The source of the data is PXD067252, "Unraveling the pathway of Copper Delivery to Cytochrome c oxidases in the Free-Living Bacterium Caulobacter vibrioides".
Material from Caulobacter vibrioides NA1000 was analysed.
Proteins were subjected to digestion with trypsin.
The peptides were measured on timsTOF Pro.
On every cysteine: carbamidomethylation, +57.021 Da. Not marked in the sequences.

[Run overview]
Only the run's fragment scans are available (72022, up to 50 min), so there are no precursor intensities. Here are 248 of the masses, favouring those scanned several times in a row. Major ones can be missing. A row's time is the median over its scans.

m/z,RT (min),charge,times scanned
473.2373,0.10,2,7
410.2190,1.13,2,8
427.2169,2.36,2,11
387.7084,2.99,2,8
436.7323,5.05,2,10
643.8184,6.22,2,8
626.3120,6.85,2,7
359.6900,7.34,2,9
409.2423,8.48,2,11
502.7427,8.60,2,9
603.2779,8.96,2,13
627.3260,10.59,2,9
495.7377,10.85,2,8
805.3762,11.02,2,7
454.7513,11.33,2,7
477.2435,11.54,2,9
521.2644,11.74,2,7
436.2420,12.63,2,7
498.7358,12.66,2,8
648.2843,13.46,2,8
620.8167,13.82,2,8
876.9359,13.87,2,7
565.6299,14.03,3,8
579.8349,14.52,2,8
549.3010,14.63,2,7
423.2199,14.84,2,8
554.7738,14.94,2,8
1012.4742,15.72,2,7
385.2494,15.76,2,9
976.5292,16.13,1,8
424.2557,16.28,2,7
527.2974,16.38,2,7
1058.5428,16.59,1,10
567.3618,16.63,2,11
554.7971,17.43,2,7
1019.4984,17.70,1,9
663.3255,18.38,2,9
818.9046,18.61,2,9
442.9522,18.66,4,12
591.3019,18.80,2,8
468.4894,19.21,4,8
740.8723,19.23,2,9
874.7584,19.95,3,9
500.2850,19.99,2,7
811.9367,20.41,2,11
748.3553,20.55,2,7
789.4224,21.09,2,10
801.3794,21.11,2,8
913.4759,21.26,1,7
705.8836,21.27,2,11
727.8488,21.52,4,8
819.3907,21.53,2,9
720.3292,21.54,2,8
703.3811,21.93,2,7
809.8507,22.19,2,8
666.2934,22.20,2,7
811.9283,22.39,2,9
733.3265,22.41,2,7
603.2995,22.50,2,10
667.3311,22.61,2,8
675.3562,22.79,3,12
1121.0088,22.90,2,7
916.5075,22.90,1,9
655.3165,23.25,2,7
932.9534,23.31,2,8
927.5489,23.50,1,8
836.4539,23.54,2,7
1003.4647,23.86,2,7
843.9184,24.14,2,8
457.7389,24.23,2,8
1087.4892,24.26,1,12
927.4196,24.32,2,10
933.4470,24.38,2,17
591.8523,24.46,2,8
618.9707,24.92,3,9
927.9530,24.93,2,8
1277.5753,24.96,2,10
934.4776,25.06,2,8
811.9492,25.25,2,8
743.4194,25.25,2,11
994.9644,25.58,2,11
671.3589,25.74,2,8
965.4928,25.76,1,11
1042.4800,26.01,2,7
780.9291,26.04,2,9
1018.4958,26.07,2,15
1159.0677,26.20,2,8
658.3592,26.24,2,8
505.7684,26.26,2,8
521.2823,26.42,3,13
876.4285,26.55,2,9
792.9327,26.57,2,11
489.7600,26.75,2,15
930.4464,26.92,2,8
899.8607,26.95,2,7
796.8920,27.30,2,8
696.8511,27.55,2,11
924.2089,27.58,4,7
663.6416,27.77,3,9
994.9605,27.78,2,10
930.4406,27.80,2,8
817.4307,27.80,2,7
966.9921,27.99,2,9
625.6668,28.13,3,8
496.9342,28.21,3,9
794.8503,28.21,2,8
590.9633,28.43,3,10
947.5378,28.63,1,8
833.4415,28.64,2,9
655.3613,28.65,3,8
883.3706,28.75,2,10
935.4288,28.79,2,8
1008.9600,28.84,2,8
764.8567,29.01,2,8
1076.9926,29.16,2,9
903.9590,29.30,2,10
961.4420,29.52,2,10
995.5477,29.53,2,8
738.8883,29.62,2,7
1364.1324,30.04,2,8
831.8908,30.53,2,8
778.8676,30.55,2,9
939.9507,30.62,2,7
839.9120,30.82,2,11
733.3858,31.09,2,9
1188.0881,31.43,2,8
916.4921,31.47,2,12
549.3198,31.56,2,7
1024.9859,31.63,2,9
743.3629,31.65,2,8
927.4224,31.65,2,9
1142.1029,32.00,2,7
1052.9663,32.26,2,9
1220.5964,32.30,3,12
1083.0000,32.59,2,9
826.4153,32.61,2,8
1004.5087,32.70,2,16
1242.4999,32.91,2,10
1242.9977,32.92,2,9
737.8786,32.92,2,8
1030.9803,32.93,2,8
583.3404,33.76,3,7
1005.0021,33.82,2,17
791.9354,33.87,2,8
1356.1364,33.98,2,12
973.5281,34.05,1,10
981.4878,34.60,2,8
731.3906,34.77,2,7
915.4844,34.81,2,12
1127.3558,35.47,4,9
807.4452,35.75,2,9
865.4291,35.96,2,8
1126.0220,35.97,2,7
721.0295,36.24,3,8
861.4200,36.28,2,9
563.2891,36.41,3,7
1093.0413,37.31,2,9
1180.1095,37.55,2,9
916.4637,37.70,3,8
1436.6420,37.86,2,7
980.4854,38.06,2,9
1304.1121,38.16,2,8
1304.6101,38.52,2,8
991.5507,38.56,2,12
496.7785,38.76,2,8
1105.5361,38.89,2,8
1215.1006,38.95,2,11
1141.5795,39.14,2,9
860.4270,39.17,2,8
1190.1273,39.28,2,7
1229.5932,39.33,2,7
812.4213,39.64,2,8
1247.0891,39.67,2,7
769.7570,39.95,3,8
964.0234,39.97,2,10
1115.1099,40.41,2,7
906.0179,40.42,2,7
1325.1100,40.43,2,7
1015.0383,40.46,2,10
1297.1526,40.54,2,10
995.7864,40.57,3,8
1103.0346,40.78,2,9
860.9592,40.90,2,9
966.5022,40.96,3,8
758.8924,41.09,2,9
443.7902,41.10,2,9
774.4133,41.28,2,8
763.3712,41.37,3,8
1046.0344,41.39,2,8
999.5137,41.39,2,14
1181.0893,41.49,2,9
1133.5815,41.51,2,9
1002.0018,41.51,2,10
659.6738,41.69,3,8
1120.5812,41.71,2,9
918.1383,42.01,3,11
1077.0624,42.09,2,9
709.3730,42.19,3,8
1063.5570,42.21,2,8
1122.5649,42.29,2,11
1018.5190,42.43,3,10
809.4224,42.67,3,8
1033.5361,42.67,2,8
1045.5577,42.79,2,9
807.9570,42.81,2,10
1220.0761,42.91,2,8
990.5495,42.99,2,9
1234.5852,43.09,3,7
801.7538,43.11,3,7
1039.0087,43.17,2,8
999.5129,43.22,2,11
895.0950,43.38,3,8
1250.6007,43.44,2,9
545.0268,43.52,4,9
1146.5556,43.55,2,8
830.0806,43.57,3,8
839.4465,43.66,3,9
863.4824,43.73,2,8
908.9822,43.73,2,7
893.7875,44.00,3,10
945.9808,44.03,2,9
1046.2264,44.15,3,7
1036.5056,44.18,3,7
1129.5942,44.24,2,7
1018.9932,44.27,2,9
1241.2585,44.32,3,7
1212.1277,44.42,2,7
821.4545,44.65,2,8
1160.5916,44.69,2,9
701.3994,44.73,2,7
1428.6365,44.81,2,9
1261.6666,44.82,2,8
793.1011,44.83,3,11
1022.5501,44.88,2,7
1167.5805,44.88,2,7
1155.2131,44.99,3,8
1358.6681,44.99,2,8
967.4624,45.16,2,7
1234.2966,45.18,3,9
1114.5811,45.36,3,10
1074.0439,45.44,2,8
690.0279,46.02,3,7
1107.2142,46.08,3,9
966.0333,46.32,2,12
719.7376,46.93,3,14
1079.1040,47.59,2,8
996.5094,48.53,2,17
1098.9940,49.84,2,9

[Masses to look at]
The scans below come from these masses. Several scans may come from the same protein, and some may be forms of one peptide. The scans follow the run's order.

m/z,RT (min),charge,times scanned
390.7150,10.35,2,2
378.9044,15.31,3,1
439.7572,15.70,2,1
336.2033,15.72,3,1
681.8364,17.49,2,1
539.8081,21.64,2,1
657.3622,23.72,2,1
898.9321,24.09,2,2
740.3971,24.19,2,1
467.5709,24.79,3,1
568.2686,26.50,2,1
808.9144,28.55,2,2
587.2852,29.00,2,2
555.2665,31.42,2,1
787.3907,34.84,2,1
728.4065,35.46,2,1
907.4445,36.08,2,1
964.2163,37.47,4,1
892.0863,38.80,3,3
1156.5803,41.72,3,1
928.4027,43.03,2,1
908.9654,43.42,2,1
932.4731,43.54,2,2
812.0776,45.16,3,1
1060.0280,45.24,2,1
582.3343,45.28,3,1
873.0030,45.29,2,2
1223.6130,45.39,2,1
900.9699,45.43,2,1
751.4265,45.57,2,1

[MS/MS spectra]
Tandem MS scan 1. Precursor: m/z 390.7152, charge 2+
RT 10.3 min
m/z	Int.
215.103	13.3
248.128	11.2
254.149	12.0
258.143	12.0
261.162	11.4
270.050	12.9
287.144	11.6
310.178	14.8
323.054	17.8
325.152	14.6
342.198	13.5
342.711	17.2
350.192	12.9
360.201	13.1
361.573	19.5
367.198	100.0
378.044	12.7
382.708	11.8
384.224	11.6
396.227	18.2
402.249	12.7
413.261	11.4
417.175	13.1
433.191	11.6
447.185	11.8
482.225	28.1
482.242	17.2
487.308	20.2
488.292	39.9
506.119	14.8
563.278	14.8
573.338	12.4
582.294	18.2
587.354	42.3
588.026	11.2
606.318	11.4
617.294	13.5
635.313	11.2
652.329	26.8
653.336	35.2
Best candidate: KAVDGYK
Conf.: 0.95
Protein: Pyridine nucleotide-disulfide oxidoreductase domain-containing protein 2 (CCNA_03221, A0A0H3CEC1)
Assigned peaks: y2 at 310.18 | y3 at 367.20 | y4 at 482.23 | y6 at 652.33 | y5-H2O at 563.28 | y6-NH3 at 635.31 | b4-H2O at 396.23 | b6-NH3 at 617.29

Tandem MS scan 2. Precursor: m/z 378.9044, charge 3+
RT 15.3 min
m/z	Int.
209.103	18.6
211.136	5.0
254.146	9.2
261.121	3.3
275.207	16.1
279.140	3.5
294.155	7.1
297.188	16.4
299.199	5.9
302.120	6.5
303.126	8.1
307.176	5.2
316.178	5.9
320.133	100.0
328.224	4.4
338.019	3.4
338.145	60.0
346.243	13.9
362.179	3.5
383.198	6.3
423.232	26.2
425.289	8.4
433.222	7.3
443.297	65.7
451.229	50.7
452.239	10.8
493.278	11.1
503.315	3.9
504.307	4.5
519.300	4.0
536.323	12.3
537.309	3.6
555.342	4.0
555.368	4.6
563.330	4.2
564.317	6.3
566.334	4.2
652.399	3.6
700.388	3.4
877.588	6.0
Best candidate: HAELLKPAKK
Conf.: 0.99
Protein: Conserved hypothetical cytosolic protein (CCNA_03401, A0A0H3CET9)
Assigned peaks: y2 at 275.21 | y3 at 346.24 | y4 at 443.30 | b2 at 209.10 | b3 at 338.15 | b4 at 451.23 | b5 at 564.32 | y4-H2O at 425.29 | b3-H2O at 320.13 | b4-H2O at 433.22 | a4 at 423.23

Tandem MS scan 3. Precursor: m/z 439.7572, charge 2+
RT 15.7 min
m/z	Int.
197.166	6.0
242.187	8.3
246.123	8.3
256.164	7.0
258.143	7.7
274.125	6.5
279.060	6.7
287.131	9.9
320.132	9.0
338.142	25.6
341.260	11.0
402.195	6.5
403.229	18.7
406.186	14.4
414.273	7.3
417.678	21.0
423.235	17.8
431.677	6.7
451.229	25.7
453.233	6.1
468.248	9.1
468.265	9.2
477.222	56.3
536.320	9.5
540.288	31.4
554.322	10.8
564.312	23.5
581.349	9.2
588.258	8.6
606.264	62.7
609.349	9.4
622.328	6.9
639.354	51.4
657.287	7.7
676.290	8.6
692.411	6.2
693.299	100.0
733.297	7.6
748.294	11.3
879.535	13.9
Relative to scan 2, the neutral mass is about 256.19 Da lighter. The peaks in common include scan 2's b3, b4 and b5.
Best candidate: HAELLKPA
Conf.: 0.55
Protein: Conserved hypothetical cytosolic protein (CCNA_03401, A0A0H3CET9), if the peptide is right
Assigned peaks: b3 at 338.14 | b4 at 451.23 | b5 at 564.31 | b6 at 692.41 | b3-H2O at 320.13 | a4 at 423.24 | a5 at 536.32

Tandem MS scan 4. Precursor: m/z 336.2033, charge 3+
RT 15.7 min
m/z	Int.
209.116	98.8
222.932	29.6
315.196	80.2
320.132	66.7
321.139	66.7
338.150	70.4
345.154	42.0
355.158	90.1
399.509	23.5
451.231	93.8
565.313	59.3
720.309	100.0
Best candidate: HAELLKPAK
Conf.: 0.85
Protein: Conserved hypothetical cytosolic protein (CCNA_03401, A0A0H3CET9)
Assigned peaks: b3 at 338.15 | b4 at 451.23 | b3-H2O at 320.13

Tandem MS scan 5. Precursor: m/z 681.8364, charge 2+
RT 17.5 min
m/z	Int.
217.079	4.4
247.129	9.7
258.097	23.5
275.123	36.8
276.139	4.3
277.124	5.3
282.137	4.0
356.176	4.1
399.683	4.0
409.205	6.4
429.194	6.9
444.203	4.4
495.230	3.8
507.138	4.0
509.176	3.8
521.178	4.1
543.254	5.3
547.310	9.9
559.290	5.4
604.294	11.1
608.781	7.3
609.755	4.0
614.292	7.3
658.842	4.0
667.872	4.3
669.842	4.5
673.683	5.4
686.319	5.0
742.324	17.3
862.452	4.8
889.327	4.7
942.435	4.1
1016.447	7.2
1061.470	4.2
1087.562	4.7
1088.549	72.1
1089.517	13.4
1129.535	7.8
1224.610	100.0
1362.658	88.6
Best candidate: HHPEVTDAQ(deam)ISK
Conf.: 0.98
Protein: Conserved hypothetical cytosolic protein (CCNA_03401, A0A0H3CET9)
Assigned peaks: y5 at 547.31 | y8 at 862.45 | y10 at 1088.55 | b2 at 275.12 | b8 2+ at 444.20 | b9 at 1016.45 | b10 at 1129.54 | b11 2+ at 608.78 | y11-H2O 2+ at 604.29 | b7-H2O 2+ at 399.68 | a2 at 247.13 | parent at 1362.66

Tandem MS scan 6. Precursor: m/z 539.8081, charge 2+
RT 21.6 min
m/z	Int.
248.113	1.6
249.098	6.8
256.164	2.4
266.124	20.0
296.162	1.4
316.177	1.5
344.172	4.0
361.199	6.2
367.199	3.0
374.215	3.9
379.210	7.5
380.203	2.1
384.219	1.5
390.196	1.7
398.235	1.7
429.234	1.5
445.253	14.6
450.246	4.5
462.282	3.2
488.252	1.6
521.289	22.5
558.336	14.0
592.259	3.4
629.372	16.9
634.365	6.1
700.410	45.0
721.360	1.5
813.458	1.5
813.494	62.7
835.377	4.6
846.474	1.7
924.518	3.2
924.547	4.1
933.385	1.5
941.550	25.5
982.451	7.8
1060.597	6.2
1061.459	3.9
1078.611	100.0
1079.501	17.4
Best candidate: HQIAALAAAGR
Conf.: 0.99
Protein: Epoxide hydrolase (CCNA_01287, A0A0H3C661)
Assigned peaks: y4 at 374.22 | y5 at 445.25 | y6 at 558.34 | y7 at 629.37 | y8 at 700.41 | y9 at 813.49 | y10 at 941.55 | b2 at 266.12 | b3 at 379.21 | b4 at 450.25 | b5 at 521.29 | b6 at 634.37 | y10-NH3 at 924.52 | b2-H2O at 248.11 | b2-NH3 at 249.10 | b3-H2O at 361.20 | parent at 1078.61 | internal-IAA at 256.16

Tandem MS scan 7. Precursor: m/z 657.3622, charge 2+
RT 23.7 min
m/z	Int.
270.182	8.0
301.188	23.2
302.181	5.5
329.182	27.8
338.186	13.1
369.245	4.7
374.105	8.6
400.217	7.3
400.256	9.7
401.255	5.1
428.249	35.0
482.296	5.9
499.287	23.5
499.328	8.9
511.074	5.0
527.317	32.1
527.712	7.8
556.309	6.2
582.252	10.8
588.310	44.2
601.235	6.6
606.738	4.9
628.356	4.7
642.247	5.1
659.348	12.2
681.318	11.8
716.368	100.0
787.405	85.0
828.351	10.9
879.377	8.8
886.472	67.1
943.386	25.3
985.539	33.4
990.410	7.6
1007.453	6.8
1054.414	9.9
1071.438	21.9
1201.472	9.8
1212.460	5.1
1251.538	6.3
Best candidate: ASAVVVAGAPAASSR
Conf.: 0.90
Protein: Universal stress protein family (CCNA_01519, A0A0H3C898)
Assigned peaks: y6 at 588.31 | y7 at 659.35 | y8 at 716.37 | y9 at 787.41 | y10 at 886.47 | y11 at 985.54 | b4 at 329.18 | b5 at 428.25 | b6 at 527.32 | a4 at 301.19 | a5 at 400.26 | internal-AVV at 270.18

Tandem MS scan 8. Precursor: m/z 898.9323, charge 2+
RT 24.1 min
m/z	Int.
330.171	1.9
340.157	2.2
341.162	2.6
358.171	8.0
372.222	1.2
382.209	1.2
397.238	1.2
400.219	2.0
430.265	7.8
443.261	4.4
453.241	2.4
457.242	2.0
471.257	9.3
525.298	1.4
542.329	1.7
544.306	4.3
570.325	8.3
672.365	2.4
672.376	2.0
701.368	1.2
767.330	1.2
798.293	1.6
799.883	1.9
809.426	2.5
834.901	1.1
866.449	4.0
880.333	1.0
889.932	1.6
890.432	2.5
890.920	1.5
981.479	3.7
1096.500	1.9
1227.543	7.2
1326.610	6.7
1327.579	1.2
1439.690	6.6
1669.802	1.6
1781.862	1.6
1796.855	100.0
Best candidate: AGASAIVMDDGHQNPSVK
Conf.: 0.99
Protein: Tetraacyldisaccharide 4'-kinase (lpxK, B8GYH3)
Assigned peaks: y4 at 430.27 | y5 at 544.31 | y6 at 672.37 | y7 at 809.43 | y8 at 866.45 | y9 at 981.48 | y10 at 1096.50 | y11 at 1227.54 | y12 at 1326.61 | y13 at 1439.69 | y16 2+ at 834.90 | b5 at 358.17 | b6 at 471.26 | b7 at 570.33 | b8 at 701.37 | b5-H2O at 340.16 | b6-H2O at 453.24 | a6 at 443.26 | a7 at 542.33 | parent-H2O 2+ at 889.93 | parent at 1796.86 | parent-H2O 2+ isotope at 890.43

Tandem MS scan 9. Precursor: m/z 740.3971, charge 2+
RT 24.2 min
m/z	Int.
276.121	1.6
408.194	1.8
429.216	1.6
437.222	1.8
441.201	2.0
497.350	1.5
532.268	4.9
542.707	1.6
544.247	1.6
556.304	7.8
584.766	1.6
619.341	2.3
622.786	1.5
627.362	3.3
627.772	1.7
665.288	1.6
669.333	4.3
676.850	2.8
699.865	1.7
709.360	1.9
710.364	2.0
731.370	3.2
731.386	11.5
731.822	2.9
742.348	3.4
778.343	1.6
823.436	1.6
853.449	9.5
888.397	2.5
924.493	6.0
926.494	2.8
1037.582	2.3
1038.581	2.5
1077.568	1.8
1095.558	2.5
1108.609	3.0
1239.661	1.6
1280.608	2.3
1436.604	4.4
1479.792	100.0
Best candidate: KNEALAIAHEEVR
Conf.: 0.99
Protein: Two-component sensor histidine kinase (CCNA_01207, A0A0H3C5Y9)
Assigned peaks: y4 at 532.27 | y5 at 669.33 | y7 at 853.45 | y8 at 924.49 | y9 at 1037.58 | y10 at 1108.61 | y11 2+ at 619.34 | b5 at 556.30 | b10 at 1077.57 | parent-H2O 2+ at 731.39 | parent at 1479.79 | y9 isotope at 1038.58

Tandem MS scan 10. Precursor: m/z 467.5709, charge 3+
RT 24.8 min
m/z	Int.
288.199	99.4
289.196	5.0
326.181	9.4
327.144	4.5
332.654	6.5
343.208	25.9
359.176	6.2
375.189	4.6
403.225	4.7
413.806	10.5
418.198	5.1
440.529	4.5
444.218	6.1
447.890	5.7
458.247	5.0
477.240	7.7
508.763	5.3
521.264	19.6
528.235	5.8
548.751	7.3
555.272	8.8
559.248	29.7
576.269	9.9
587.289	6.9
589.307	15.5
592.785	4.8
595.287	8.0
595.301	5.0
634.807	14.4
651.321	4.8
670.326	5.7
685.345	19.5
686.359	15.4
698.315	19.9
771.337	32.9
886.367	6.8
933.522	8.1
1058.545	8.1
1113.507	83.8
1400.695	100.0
Best candidate: ARDTDRPWDLR
Conf.: 0.99
Protein: Methylmalonyl-CoA mutase beta subunit (CCNA_02458, A0A0H3C946)
Assigned peaks: y2 at 288.20 | y3 at 403.23 | y4 at 589.31 | y5 at 686.36 | y8 at 1058.55 | y9 2+ at 587.29 | b4 at 444.22 | b5 at 559.25 | b9 at 1113.51 | y8-NH3 2+ at 521.26 | b6-NH3 at 698.32 | b9-NH3 2+ at 548.75 | parent at 1400.70

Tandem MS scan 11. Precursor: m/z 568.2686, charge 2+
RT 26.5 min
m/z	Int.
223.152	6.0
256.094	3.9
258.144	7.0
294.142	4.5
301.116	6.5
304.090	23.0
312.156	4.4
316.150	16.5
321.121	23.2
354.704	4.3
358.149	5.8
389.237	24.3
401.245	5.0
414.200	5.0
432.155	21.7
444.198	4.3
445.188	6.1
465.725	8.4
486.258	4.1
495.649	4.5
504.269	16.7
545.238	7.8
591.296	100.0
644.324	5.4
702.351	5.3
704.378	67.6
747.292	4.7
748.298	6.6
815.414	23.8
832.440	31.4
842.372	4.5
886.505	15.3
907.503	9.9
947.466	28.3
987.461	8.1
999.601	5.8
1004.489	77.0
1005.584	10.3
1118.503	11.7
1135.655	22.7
Best candidate: MGDQISDLEK
Conf.: 0.99
Protein: Epoxide hydrolase (CCNA_01287, A0A0H3C661)
Assigned peaks: y3 at 389.24 | y4 at 504.27 | y5 at 591.30 | y6 at 704.38 | y7 at 832.44 | y8 at 947.47 | y9 at 1004.49 | b3 at 304.09 | b4 at 432.16 | b5 at 545.24 | b7 at 747.29 | y2-H2O at 258.14 | y4-H2O at 486.26 | y7-NH3 at 815.41 | y8-NH3 2+ at 465.73 | y9-NH3 at 987.46 | b8-H2O at 842.37 | internal-GDQ at 301.12 | internal-ISD at 316.15 | internal-GDQI at 414.20

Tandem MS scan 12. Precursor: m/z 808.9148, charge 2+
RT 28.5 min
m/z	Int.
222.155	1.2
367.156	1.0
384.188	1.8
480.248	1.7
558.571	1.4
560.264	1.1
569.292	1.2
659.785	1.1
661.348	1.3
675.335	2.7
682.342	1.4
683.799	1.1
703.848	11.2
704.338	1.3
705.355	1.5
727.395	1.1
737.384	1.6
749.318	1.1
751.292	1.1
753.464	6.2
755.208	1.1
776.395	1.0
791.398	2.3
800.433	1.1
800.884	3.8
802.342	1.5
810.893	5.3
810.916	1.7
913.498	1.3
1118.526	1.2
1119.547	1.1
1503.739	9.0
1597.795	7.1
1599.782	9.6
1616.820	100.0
Best candidate: LPGPDSHCPALTPVR
Conf.: 0.90
Protein: Methylmalonyl-CoA mutase beta subunit (CCNA_02458, A0A0H3C946)
Assigned peaks: y7 at 753.46 | y8 at 913.50 | y10 2+ at 569.29 | y12 2+ at 675.34 | y13 2+ at 703.85 | y14 at 1503.74 | b5 at 480.25 | b7 at 704.34 | parent at 1616.82

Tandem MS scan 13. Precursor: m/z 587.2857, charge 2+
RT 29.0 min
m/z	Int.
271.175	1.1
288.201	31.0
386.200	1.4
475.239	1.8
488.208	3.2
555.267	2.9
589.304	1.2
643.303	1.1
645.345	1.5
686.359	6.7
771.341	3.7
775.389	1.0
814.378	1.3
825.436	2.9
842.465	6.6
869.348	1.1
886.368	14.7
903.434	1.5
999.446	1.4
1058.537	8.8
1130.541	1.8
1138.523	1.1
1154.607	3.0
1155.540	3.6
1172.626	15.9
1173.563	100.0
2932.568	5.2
Relative to scan 10, this peptide measures about 227.13 Da lighter. The peaks in common include that scan's y2, y4, y5 and y8. Moved by the same mass: scan 10's b9 to 886.37 (b7 here).
Best candidate: DTDRPWDLR
Conf.: 0.99
Protein: Methylmalonyl-CoA mutase beta subunit (CCNA_02458, A0A0H3C946)
Assigned peaks: y2 at 288.20 | y4 at 589.30 | y5 at 686.36 | y6 at 842.47 | y8 at 1058.54 | b4 at 488.21 | b6 at 771.34 | b7 at 886.37 | b8 at 999.45 | y2-NH3 at 271.18 | y3-NH3 at 386.20 | y6-NH3 at 825.44 | b7-NH3 at 869.35 | parent at 1173.56 | internal-DRPW at 555.27

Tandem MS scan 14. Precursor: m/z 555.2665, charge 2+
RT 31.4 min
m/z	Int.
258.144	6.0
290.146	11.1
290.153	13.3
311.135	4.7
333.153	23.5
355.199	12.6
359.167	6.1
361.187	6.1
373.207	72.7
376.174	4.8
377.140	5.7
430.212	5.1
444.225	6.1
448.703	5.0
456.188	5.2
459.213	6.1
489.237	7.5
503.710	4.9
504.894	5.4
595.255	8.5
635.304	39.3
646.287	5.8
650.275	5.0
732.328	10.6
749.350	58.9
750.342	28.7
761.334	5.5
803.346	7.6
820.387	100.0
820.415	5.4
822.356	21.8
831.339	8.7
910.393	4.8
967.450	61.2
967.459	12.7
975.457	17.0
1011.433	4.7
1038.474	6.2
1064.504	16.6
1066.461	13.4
Best candidate: AAFANFDPEK
Conf.: 0.99
Protein: DNA-3-methyladenine glycosylase I (B7Z12_07555, A0A258D8T9)
Assigned peaks: y3 at 373.21 | y5 at 635.30 | y6 at 749.35 | y7 at 820.39 | y8 at 967.45 | y9 at 1038.47 | b3 at 290.15 | b4 at 361.19 | y2-H2O at 258.14 | y3-H2O at 355.20 | y6-NH3 at 732.33 | y7-NH3 at 803.35 | internal-FAN at 333.15

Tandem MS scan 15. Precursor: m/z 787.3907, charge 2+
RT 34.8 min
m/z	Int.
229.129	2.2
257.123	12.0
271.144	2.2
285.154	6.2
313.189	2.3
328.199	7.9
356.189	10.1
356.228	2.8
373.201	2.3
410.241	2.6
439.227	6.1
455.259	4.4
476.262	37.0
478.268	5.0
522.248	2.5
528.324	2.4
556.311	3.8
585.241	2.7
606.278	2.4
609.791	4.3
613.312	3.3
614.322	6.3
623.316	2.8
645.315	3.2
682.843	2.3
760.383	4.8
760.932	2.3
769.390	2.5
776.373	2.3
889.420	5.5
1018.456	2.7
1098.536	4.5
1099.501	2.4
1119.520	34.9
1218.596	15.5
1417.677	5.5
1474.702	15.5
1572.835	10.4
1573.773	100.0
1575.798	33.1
Best candidate: VGGAAVTEEFHPGFR
Conf.: 0.99
Protein: Pyridine nucleotide-disulfide oxidoreductase domain-containing protein 2 (CCNA_03221, A0A0H3CEC1)
Assigned peaks: y4 at 476.26 | y5 at 613.31 | y6 at 760.38 | y7 at 889.42 | y8 at 1018.46 | y9 at 1119.52 | y10 at 1218.60 | y10 2+ at 609.79 | y11 2+ at 645.32 | y13 at 1417.68 | y14 at 1474.70 | b4 at 285.15 | b5 at 356.19 | b6 at 455.26 | b7 at 556.31 | b11 at 1098.54 | parent at 1573.77 | internal-GGAA at 257.12

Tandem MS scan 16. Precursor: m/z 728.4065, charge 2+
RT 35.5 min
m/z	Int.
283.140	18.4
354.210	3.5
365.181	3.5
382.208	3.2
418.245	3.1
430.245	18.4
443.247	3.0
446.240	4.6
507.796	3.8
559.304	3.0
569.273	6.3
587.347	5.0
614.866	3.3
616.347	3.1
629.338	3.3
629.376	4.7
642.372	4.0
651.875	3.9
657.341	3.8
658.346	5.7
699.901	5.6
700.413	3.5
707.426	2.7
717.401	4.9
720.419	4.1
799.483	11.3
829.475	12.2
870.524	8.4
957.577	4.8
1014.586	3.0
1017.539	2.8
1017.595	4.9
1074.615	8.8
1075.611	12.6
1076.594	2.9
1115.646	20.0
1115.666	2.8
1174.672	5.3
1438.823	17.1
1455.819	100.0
Best candidate: GPQVGFAGIAKPWK
Conf.: 0.99
Protein: Tetraacyldisaccharide 4'-kinase (lpxK, B8GYH3)
Assigned peaks: y3 at 430.25 | y5 at 629.38 | y7 at 799.48 | y8 at 870.52 | y9 at 1017.60 | y10 at 1074.62 | y11 2+ at 587.35 | y13 2+ at 699.90 | b3 at 283.14 | b4 at 382.21 | b7 at 657.34 | b4-NH3 at 365.18 | b6-NH3 at 569.27 | parent at 1455.82

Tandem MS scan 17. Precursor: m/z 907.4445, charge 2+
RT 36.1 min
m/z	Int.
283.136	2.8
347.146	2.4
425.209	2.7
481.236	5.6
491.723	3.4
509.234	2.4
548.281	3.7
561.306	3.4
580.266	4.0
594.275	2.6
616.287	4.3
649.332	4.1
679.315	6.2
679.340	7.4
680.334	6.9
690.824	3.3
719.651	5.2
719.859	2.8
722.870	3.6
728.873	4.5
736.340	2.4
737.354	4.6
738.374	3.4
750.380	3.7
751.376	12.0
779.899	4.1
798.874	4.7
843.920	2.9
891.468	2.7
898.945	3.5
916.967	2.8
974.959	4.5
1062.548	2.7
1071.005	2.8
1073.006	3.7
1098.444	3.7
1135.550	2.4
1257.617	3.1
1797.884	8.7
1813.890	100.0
Best candidate: GAWGHAVGGMGAITQAMAK
Conf.: 0.90
Protein: Pyridine nucleotide-disulfide oxidoreductase domain-containing protein 2 (CCNA_03221, A0A0H3CEC1)
Assigned peaks: y5 at 548.28 | y6 at 649.33 | y12 at 1135.55 | y16 2+ at 750.38 | b5 at 509.23 | b6 at 580.27 | b7 at 679.34 | b8 at 736.34 | b17 2+ at 798.87 | parent-NH3 2+ at 898.95 | parent at 1813.89

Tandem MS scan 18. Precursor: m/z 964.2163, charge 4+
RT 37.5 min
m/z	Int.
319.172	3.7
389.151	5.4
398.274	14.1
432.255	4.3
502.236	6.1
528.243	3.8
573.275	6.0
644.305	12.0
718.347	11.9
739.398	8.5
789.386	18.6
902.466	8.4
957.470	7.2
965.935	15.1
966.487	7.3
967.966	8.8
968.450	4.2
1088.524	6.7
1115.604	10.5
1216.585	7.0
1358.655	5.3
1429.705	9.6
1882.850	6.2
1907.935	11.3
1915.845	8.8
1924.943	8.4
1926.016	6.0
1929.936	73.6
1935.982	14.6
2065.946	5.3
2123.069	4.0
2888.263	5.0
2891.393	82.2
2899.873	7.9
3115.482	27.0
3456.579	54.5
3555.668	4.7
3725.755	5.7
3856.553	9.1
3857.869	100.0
Best candidate: KGIVPEDPTLRPASEAGQFEPEVEEEEEDFRAPR
Conf.: 0.60
Protein: Conserved hypothetical cytosolic protein (CCNA_03401, A0A0H3CET9), if the peptide is right
Assigned peaks: y27 at 3115.48 | y30 at 3456.58 | y31 at 3555.67 | y33 at 3725.76 | b4 at 398.27 | b7 at 739.40 | b20 at 2123.07

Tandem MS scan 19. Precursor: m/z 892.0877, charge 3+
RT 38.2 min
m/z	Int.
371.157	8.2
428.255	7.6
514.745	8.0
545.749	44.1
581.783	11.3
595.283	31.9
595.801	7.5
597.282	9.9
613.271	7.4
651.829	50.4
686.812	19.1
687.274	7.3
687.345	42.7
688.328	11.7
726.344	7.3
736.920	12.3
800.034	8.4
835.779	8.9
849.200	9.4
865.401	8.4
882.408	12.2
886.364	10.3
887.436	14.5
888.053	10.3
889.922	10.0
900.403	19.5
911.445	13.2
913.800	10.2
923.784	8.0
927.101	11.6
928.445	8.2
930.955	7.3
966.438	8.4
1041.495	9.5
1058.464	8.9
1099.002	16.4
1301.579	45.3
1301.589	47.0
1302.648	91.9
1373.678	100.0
Best candidate: ETAEHHQSGIVIAPSLDYMDAAYR
Conf.: 0.60
Protein: Pyridine nucleotide-disulfide oxidoreductase domain-containing protein 2 (CCNA_03221, A0A0H3CEC1), if the peptide is right
Assigned peaks: y5 at 595.28 | y11 at 1301.58 | y12 2+ at 686.81 | b10 2+ at 545.75 | b12 at 1302.65 | b12 2+ at 651.83 | b13 at 1373.68 | b13 2+ at 687.35

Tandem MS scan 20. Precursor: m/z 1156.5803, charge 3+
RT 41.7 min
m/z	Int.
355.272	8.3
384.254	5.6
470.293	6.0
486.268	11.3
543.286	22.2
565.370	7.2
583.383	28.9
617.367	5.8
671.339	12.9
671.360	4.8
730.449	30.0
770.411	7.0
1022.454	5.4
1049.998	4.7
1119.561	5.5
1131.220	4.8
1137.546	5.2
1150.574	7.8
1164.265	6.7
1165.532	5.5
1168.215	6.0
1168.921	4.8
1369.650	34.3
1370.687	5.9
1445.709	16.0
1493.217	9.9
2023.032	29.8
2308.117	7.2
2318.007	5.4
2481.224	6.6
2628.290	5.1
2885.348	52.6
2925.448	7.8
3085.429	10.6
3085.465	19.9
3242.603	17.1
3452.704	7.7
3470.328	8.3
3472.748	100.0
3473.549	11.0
Best candidate: ILGVTVFPNADDKPPEVETPDSSAFAVQGPDVR
Conf.: 0.90
Protein: Methylmalonyl-CoA mutase beta subunit (CCNA_02458, A0A0H3C946)
Assigned peaks: y4 at 486.27 | y5 at 543.29 | y6 at 671.34 | y7 at 770.41 | y14 at 1445.71 | y26 2+ at 1369.65 | y27 at 2885.35 | y29 at 3085.47 | b6 at 583.38 | b7 at 730.45 | b19 at 2023.03 | b28 at 2925.45 | b6-H2O at 565.37 | parent-H2O 3+ at 1150.57

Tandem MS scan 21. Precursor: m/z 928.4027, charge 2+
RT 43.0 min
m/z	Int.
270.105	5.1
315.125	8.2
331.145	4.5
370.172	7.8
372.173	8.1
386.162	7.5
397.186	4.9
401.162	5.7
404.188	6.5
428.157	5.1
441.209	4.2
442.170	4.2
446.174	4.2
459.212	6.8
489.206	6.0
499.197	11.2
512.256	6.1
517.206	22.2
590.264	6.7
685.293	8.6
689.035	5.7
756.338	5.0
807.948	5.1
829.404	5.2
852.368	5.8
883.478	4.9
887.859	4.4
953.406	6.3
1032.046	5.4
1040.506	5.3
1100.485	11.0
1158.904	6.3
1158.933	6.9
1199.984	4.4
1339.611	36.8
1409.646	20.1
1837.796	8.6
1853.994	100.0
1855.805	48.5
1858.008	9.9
Best candidate: ADGAMAPAAFTFDWGDGR
Conf.: 0.99
Protein: Protein FlbE (flbE, Q04953)
Assigned peaks: y4 at 404.19 | y5 at 590.26 | y7 at 852.37 | y8 at 953.41 | y9 at 1100.49 | y12 at 1339.61 | b4 at 315.13 | b5 at 446.17 | b6 at 517.21 | b8 at 685.29 | b9 at 756.34 | b5-H2O at 428.16 | b6-H2O at 499.20 | parent at 1855.81 | internal-GAMA at 331.15

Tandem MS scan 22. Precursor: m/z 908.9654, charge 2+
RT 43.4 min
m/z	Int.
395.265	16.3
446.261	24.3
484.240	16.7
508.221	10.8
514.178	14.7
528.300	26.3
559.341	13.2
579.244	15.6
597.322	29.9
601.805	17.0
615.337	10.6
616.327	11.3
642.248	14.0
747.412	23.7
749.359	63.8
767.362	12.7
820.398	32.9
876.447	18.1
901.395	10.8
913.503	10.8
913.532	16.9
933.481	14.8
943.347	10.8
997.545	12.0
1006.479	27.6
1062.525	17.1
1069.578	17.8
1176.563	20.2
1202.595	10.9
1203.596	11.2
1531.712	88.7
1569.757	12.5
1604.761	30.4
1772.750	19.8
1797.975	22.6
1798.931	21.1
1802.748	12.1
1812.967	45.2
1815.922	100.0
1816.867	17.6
Best candidate: VISLDSPVWAGLAM(ox)EGR
Conf.: 0.99
Protein: Universal stress protein family (CCNA_01519, A0A0H3C898)
Assigned peaks: y4 at 508.22 | y5 at 579.24 | y7 at 749.36 | y8 at 820.40 | y9 at 1006.48 | y11 at 1202.60 | y11 2+ at 601.81 | y15 at 1604.76 | b5 at 528.30 | b6 at 615.34 | b9 at 997.55 | b4-H2O at 395.27 | b6-H2O at 597.32 | y11 isotope at 1203.60
Apparently also in the isolation window: DGDPEQDWEGMIGELK, 2+, precursor 909.89. Ions: y4 at 446.26 | b5 at 514.18 | y5 at 559.34 | y7 at 747.41 | y8 at 876.45 | b8 at 943.35 | y9 at 1062.53 | y13 at 1531.71

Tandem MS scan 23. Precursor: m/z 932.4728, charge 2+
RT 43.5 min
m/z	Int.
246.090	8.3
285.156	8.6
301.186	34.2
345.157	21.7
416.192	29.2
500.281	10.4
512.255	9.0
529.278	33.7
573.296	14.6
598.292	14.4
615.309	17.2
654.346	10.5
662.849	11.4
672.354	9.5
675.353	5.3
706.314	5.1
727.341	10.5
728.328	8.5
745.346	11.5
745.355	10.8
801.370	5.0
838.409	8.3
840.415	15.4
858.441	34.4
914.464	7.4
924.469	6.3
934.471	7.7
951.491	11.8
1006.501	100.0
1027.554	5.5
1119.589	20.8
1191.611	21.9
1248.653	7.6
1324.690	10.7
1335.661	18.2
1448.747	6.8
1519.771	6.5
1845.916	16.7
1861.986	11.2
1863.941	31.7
Best candidate: MNVALSELPSFTCLPGK
Conf.: 0.99
Protein: Pyridine nucleotide-disulfide oxidoreductase domain-containing protein 2 (CCNA_03221, A0A0H3CEC1)
Assigned peaks: y3 at 301.19 | y6 at 675.35 | y9 at 1006.50 | y10 at 1119.59 | y11 at 1248.65 | y12 at 1335.66 | y13 at 1448.75 | y14 at 1519.77 | b2 at 246.09 | b3 at 345.16 | b4 at 416.19 | b5 at 529.28 | b7 at 745.36 | b8 at 858.44 | b5-NH3 at 512.26 | b6-H2O at 598.29 | b7-H2O at 727.34 | b7-NH3 at 728.33 | b8-H2O at 840.42 | parent at 1863.94 | internal-NVA at 285.16

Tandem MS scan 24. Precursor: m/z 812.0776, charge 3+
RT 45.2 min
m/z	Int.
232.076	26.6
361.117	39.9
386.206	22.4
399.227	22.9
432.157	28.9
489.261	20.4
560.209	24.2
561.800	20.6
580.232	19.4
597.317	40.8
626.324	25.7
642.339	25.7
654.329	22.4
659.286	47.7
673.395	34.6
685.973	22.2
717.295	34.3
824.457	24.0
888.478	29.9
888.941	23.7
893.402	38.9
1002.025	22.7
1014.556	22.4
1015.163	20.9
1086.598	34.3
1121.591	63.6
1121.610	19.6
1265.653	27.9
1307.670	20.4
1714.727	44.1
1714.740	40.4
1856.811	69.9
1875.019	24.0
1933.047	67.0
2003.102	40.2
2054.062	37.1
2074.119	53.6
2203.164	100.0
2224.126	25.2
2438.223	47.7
Best candidate: ACEAAGVEILLDAPVEAVHIDGGK
Conf.: 0.90
Protein: Pyridine nucleotide-disulfide oxidoreductase domain-containing protein 2 (CCNA_03221, A0A0H3CEC1)
Assigned peaks: y5 at 489.26 | y6 at 626.32 | y11 at 1121.59 | y13 at 1307.67 | y13 2+ at 654.33 | y17 2+ at 888.48 | y18 at 1875.02 | y20 at 2003.10 | y20 2+ at 1002.03 | y21 at 2074.12 | y22 at 2203.16 | b2 at 232.08 | b3 at 361.12 | b4 at 432.16 | b6 at 560.21 | b7 at 659.29

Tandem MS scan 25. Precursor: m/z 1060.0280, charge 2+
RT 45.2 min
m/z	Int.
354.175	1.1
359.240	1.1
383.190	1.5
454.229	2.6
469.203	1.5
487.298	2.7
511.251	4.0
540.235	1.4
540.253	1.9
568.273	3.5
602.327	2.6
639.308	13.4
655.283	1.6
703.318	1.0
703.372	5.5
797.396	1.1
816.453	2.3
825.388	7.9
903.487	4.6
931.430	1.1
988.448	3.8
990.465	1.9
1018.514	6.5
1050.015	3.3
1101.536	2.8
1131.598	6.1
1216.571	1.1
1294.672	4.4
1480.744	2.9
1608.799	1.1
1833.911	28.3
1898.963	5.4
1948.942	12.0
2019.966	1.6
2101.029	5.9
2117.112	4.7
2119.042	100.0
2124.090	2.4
Best candidate: VADPAGGAWYLDSLTDQLAR
Conf.: 0.99
Protein: Methylmalonyl-CoA mutase beta subunit (CCNA_02458, A0A0H3C946)
Assigned peaks: y3 at 359.24 | y4 at 487.30 | y5 at 602.33 | y6 at 703.37 | y7 at 816.45 | y8 at 903.49 | y9 at 1018.51 | y10 at 1131.60 | y11 at 1294.67 | y12 at 1480.74 | y14 at 1608.80 | y17 at 1833.91 | y18 at 1948.94 | y19 at 2019.97 | b4 at 383.19 | b5 at 454.23 | b6 at 511.25 | b7 at 568.27 | b8 at 639.31 | b9 at 825.39 | b10 at 988.45 | b11 at 1101.54 | b12 at 1216.57 | a9 at 797.40 | parent at 2119.04 | internal-PAGGA at 354.18 | internal-PAGGAW at 540.25

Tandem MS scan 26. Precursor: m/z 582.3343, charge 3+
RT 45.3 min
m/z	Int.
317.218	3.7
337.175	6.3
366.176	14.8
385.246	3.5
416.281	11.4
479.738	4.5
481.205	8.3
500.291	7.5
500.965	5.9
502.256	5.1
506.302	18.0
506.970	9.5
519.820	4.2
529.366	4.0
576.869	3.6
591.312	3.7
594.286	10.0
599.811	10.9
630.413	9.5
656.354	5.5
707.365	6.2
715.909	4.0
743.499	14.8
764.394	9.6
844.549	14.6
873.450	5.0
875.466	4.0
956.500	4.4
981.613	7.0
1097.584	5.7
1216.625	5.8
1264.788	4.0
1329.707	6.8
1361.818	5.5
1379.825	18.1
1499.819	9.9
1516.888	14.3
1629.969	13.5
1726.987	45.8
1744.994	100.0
Best candidate: DLHDLLGHTLTLVAVK
Conf.: 0.99
Protein: Two-component sensor histidine kinase (CCNA_01207, A0A0H3C5Y9)
Assigned peaks: y3 at 317.22 | y4 at 416.28 | y5 at 529.37 | y6 at 630.41 | y7 at 743.50 | y8 at 844.55 | y9 at 981.61 | y10 2+ at 519.82 | y12 at 1264.79 | y13 at 1379.83 | y14 at 1516.89 | y14 3+ at 506.30 | y15 at 1629.97 | b3 at 366.18 | b4 at 481.21 | b5 at 594.29 | b6 at 707.37 | b7 at 764.39 | b11 at 1216.63 | b12 at 1329.71 | b14 at 1499.82 | y13-H2O at 1361.82 | b10-H2O at 1097.58 | b11-H2O 2+ at 599.81 | b12-H2O 2+ at 656.35 | parent at 1744.99 | internal-TLVA at 385.25

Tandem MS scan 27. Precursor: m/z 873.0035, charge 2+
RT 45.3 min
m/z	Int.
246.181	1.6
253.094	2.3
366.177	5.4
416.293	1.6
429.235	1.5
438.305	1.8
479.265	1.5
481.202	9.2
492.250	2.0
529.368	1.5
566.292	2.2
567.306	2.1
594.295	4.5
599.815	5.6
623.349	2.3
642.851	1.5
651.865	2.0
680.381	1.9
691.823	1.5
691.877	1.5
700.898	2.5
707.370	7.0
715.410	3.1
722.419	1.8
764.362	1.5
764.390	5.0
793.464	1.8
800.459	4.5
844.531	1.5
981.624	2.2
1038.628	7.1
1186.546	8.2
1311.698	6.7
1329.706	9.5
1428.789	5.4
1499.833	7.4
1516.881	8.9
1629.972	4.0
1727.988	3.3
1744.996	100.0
Same neutral mass as scan 26, in a different charge state and at about the same time. Shared peaks include scan 26's b6, b7, b12, b14, y5, y9, y14 and y15.
Best candidate: DLHDLLGHTLTLVAVK
Conf.: 0.99
Protein: Two-component sensor histidine kinase (CCNA_01207, A0A0H3C5Y9)
Assigned peaks: y2 at 246.18 | y4 at 416.29 | y5 at 529.37 | y9 at 981.62 | y10 at 1038.63 | y14 at 1516.88 | y15 at 1629.97 | b3 at 366.18 | b4 at 481.20 | b5 at 594.30 | b6 at 707.37 | b7 at 764.39 | b12 at 1329.71 | b13 at 1428.79 | b14 at 1499.83 | b11-H2O 2+ at 599.82 | b12-H2O at 1311.70 | a5 at 566.29 | parent at 1745.00 | internal-LHDL at 479.27

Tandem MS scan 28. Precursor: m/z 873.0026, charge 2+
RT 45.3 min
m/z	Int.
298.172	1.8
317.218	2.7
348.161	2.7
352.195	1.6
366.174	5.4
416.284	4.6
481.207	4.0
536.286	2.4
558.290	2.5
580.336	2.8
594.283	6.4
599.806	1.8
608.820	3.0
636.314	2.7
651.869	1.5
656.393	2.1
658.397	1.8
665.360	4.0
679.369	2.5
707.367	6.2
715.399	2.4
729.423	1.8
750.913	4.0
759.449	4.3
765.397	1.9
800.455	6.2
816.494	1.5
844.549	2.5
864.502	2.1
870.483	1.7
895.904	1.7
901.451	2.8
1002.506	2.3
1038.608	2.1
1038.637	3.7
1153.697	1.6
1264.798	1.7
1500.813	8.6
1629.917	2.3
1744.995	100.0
Same precursor as scan 27 and at about the same time. Recurring here: scan 27's b3, b4, b5, b6, y4 and y10.
Best candidate: DLHDLLGHTLTLVAVK
Conf.: 0.99
Protein: Two-component sensor histidine kinase (CCNA_01207, A0A0H3C5Y9)
Assigned peaks: y3 at 317.22 | y4 at 416.28 | y8 at 844.55 | y10 at 1038.64 | y12 at 1264.80 | b3 at 366.17 | b4 at 481.21 | b5 at 594.28 | b6 at 707.37 | b8 at 901.45 | b9 at 1002.51 | b10 2+ at 558.29 | b11 2+ at 608.82 | b12 2+ at 665.36 | b3-H2O at 348.16 | b11-H2O 2+ at 599.81 | parent-NH3 2+ at 864.50 | parent at 1745.00 | internal-HTL at 352.20

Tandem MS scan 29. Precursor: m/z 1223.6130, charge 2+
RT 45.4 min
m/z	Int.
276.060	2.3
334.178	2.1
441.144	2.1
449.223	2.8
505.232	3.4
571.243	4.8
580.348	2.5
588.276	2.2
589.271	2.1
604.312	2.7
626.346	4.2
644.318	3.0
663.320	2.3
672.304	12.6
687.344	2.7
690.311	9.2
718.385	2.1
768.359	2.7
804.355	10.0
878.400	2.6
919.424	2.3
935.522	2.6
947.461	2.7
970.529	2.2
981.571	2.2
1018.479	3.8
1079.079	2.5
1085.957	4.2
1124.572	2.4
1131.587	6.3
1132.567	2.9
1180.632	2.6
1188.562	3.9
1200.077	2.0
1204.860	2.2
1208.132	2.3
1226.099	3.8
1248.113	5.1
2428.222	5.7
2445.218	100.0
Best candidate: CDISLTPSASALVLTITDNGQGGR
Conf.: 0.90
Protein: Two-component sensor histidine kinase (CCNA_01207, A0A0H3C5Y9)
Assigned peaks: y6 at 588.28 | y8 at 804.36 | y10 at 1018.48 | y11 at 1131.59 | b2 at 276.06 | b5 at 589.27 | b6 at 690.31 | b5-H2O at 571.24 | b6-H2O at 672.30

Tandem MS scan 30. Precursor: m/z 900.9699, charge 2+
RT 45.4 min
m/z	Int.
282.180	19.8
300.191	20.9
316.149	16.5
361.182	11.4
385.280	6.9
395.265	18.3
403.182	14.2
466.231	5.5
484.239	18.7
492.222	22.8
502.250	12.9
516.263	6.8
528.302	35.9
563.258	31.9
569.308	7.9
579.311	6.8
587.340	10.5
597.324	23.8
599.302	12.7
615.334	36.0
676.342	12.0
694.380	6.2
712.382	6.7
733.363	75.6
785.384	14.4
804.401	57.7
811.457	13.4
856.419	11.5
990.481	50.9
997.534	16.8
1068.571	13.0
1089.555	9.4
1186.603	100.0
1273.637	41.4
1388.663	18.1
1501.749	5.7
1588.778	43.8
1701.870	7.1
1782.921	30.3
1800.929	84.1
Compared with scan 22, the neutral mass is about 15.99 Da lighter. Shared peaks include that scan's b5, b6 and b9. Shifted by that mass: that scan's y4 to 492.22, y5 to 563.26, y7 to 733.36, y8 to 804.40, y9 to 990.48.
Best candidate: VISLDSPVWAGLAMEGR
Conf.: 0.99
Protein: Universal stress protein family (CCNA_01519, A0A0H3C898)
Assigned peaks: y3 at 361.18 | y4 at 492.22 | y5 at 563.26 | y6 at 676.34 | y7 at 733.36 | y8 at 804.40 | y9 at 990.48 | y10 at 1089.56 | y11 at 1186.60 | y12 at 1273.64 | y13 at 1388.66 | y14 at 1501.75 | y15 at 1588.78 | y16 at 1701.87 | b3 at 300.19 | b5 at 528.30 | b6 at 615.33 | b7 at 712.38 | b8 at 811.46 | b9 at 997.53 | b10 at 1068.57 | b3-H2O at 282.18 | b4-H2O at 395.27 | b6-H2O at 597.32 | b7-H2O at 694.38 | a6 at 587.34 | parent at 1800.93 | internal-SLD at 316.15 | internal-SLDS at 403.18

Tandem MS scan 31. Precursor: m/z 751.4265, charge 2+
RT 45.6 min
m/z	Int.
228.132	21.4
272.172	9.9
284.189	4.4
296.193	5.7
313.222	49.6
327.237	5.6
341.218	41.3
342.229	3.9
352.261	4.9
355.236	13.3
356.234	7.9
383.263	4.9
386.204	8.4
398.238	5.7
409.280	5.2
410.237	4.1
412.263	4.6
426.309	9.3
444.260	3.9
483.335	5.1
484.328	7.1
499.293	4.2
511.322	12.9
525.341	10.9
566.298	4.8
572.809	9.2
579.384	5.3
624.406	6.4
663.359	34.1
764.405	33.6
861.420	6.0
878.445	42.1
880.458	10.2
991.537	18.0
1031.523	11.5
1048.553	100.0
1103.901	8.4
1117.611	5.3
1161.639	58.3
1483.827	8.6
Best candidate: VAGIIGLNTPFFPR
Conf.: 0.99
Protein: Epoxide hydrolase (CCNA_01287, A0A0H3C661)
Assigned peaks: y2 at 272.17 | y5 at 663.36 | y6 at 764.41 | y7 at 878.45 | y8 at 991.54 | y9 at 1048.55 | y10 at 1161.64 | b3 at 228.13 | b4 at 341.22 | b6 at 511.32 | b7 at 624.41 | y7-NH3 at 861.42 | y9-NH3 at 1031.52 | y10-NH3 2+ at 572.81 | a4 at 313.22 | internal-AGII at 355.24 | internal-GLNT at 386.20 | internal-IGLN at 398.24

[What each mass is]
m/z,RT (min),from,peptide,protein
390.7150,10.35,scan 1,KAVDGYK,Pyridine nucleotide-disulfide oxidoreductase domain-containing protein 2 (A0A0H3CEC1)
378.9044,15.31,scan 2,HAELLKPAKK,Conserved hypothetical cytosolic protein (A0A0H3CET9)
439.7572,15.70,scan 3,HAELLKPA (uncertain),"Conserved hypothetical cytosolic protein (A0A0H3CET9), if the peptide is right"
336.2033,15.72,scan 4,HAELLKPAK,Conserved hypothetical cytosolic protein (A0A0H3CET9)
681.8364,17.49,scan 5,HHPEVTDAQ(deam)ISK,Conserved hypothetical cytosolic protein (A0A0H3CET9)
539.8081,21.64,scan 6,HQIAALAAAGR,Epoxide hydrolase (A0A0H3C661)
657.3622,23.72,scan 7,ASAVVVAGAPAASSR,Universal stress protein family (A0A0H3C898)
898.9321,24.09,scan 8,AGASAIVMDDGHQNPSVK,lpxK
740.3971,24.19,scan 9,KNEALAIAHEEVR,Two-component sensor histidine kinase (A0A0H3C5Y9)
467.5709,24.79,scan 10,ARDTDRPWDLR,Methylmalonyl-CoA mutase beta subunit (A0A0H3C946)
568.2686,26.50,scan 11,MGDQISDLEK,Epoxide hydrolase (A0A0H3C661)
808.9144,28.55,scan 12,LPGPDSHCPALTPVR,Methylmalonyl-CoA mutase beta subunit (A0A0H3C946)
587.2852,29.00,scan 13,DTDRPWDLR,Methylmalonyl-CoA mutase beta subunit (A0A0H3C946)
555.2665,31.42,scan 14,AAFANFDPEK,DNA-3-methyladenine glycosylase I (A0A258D8T9)
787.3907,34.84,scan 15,VGGAAVTEEFHPGFR,Pyridine nucleotide-disulfide oxidoreductase domain-containing protein 2 (A0A0H3CEC1)
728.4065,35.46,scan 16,GPQVGFAGIAKPWK,lpxK
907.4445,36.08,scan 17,GAWGHAVGGMGAITQAMAK,Pyridine nucleotide-disulfide oxidoreductase domain-containing protein 2 (A0A0H3CEC1)
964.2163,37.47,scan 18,KGIVPEDPTLRPASEAGQFEPEVEEEEEDFRAPR (uncertain),"Conserved hypothetical cytosolic protein (A0A0H3CET9), if the peptide is right"
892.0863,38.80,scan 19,ETAEHHQSGIVIAPSLDYMDAAYR (uncertain),"Pyridine nucleotide-disulfide oxidoreductase domain-containing protein 2 (A0A0H3CEC1), if the peptide is right"
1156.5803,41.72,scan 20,ILGVTVFPNADDKPPEVETPDSSAFAVQGPDVR,Methylmalonyl-CoA mutase beta subunit (A0A0H3C946)
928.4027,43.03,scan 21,ADGAMAPAAFTFDWGDGR,flbE
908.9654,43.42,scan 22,VISLDSPVWAGLAM(ox)EGR,Universal stress protein family (A0A0H3C898)
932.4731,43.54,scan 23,MNVALSELPSFTCLPGK,Pyridine nucleotide-disulfide oxidoreductase domain-containing protein 2 (A0A0H3CEC1)
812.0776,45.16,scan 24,ACEAAGVEILLDAPVEAVHIDGGK,Pyridine nucleotide-disulfide oxidoreductase domain-containing protein 2 (A0A0H3CEC1)
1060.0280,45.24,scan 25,VADPAGGAWYLDSLTDQLAR,Methylmalonyl-CoA mutase beta subunit (A0A0H3C946)
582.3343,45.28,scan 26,DLHDLLGHTLTLVAVK,Two-component sensor histidine kinase (A0A0H3C5Y9)
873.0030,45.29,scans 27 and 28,DLHDLLGHTLTLVAVK,Two-component sensor histidine kinase (A0A0H3C5Y9)
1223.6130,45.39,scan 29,CDISLTPSASALVLTITDNGQGGR,Two-component sensor histidine kinase (A0A0H3C5Y9)
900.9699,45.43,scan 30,VISLDSPVWAGLAMEGR,Universal stress protein family (A0A0H3C898)
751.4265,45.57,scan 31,VAGIIGLNTPFFPR,Epoxide hydrolase (A0A0H3C661)

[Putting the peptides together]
- Scans 1, 15, 17, 23 and 24: 5 peptides of Pyridine nucleotide-disulfide oxidoreductase domain-containing protein 2 (CCNA_03221, A0A0H3CEC1). These scans cover residues 41-55, 236-278, 320-326 and 334-350 of its 543 residues. Scan 19 may belong here too.
- Scans 2, 4 and 5: 3 peptides of Conserved hypothetical cytosolic protein (CCNA_03401, A0A0H3CET9). These scans cover residues 82-91 and 114-125 of its 237 residues. Scans 3 and 18 may belong here too.
- Scans 6, 11 and 31: 3 peptides of Epoxide hydrolase (CCNA_01287, A0A0H3C661). These scans cover residues 52-62, 128-141 and 289-298 of its 330 residues.
- Scans 7, 22 and 30: 2 peptides of Universal stress protein family (CCNA_01519, A0A0H3C898). These scans cover residues 91-107 and 177-191 of its 270 residues.
- Scans 8 and 16: 2 peptides of Tetraacyldisaccharide 4'-kinase (lpxK, B8GYH3). These scans cover residues 138-155 and 237-250 of its 335 residues.
- Scans 9, 26, 27, 28 and 29: 3 peptides of Two-component sensor histidine kinase (CCNA_01207, A0A0H3C5Y9). These scans cover residues 183-195, 209-224 and 324-347 of its 393 residues.
- Scans 10, 12, 13, 20 and 25: 5 peptides of Methylmalonyl-CoA mutase beta subunit (CCNA_02458, A0A0H3C946). These scans cover residues 65-75, 363-382 and 428-475 of its 483 residues.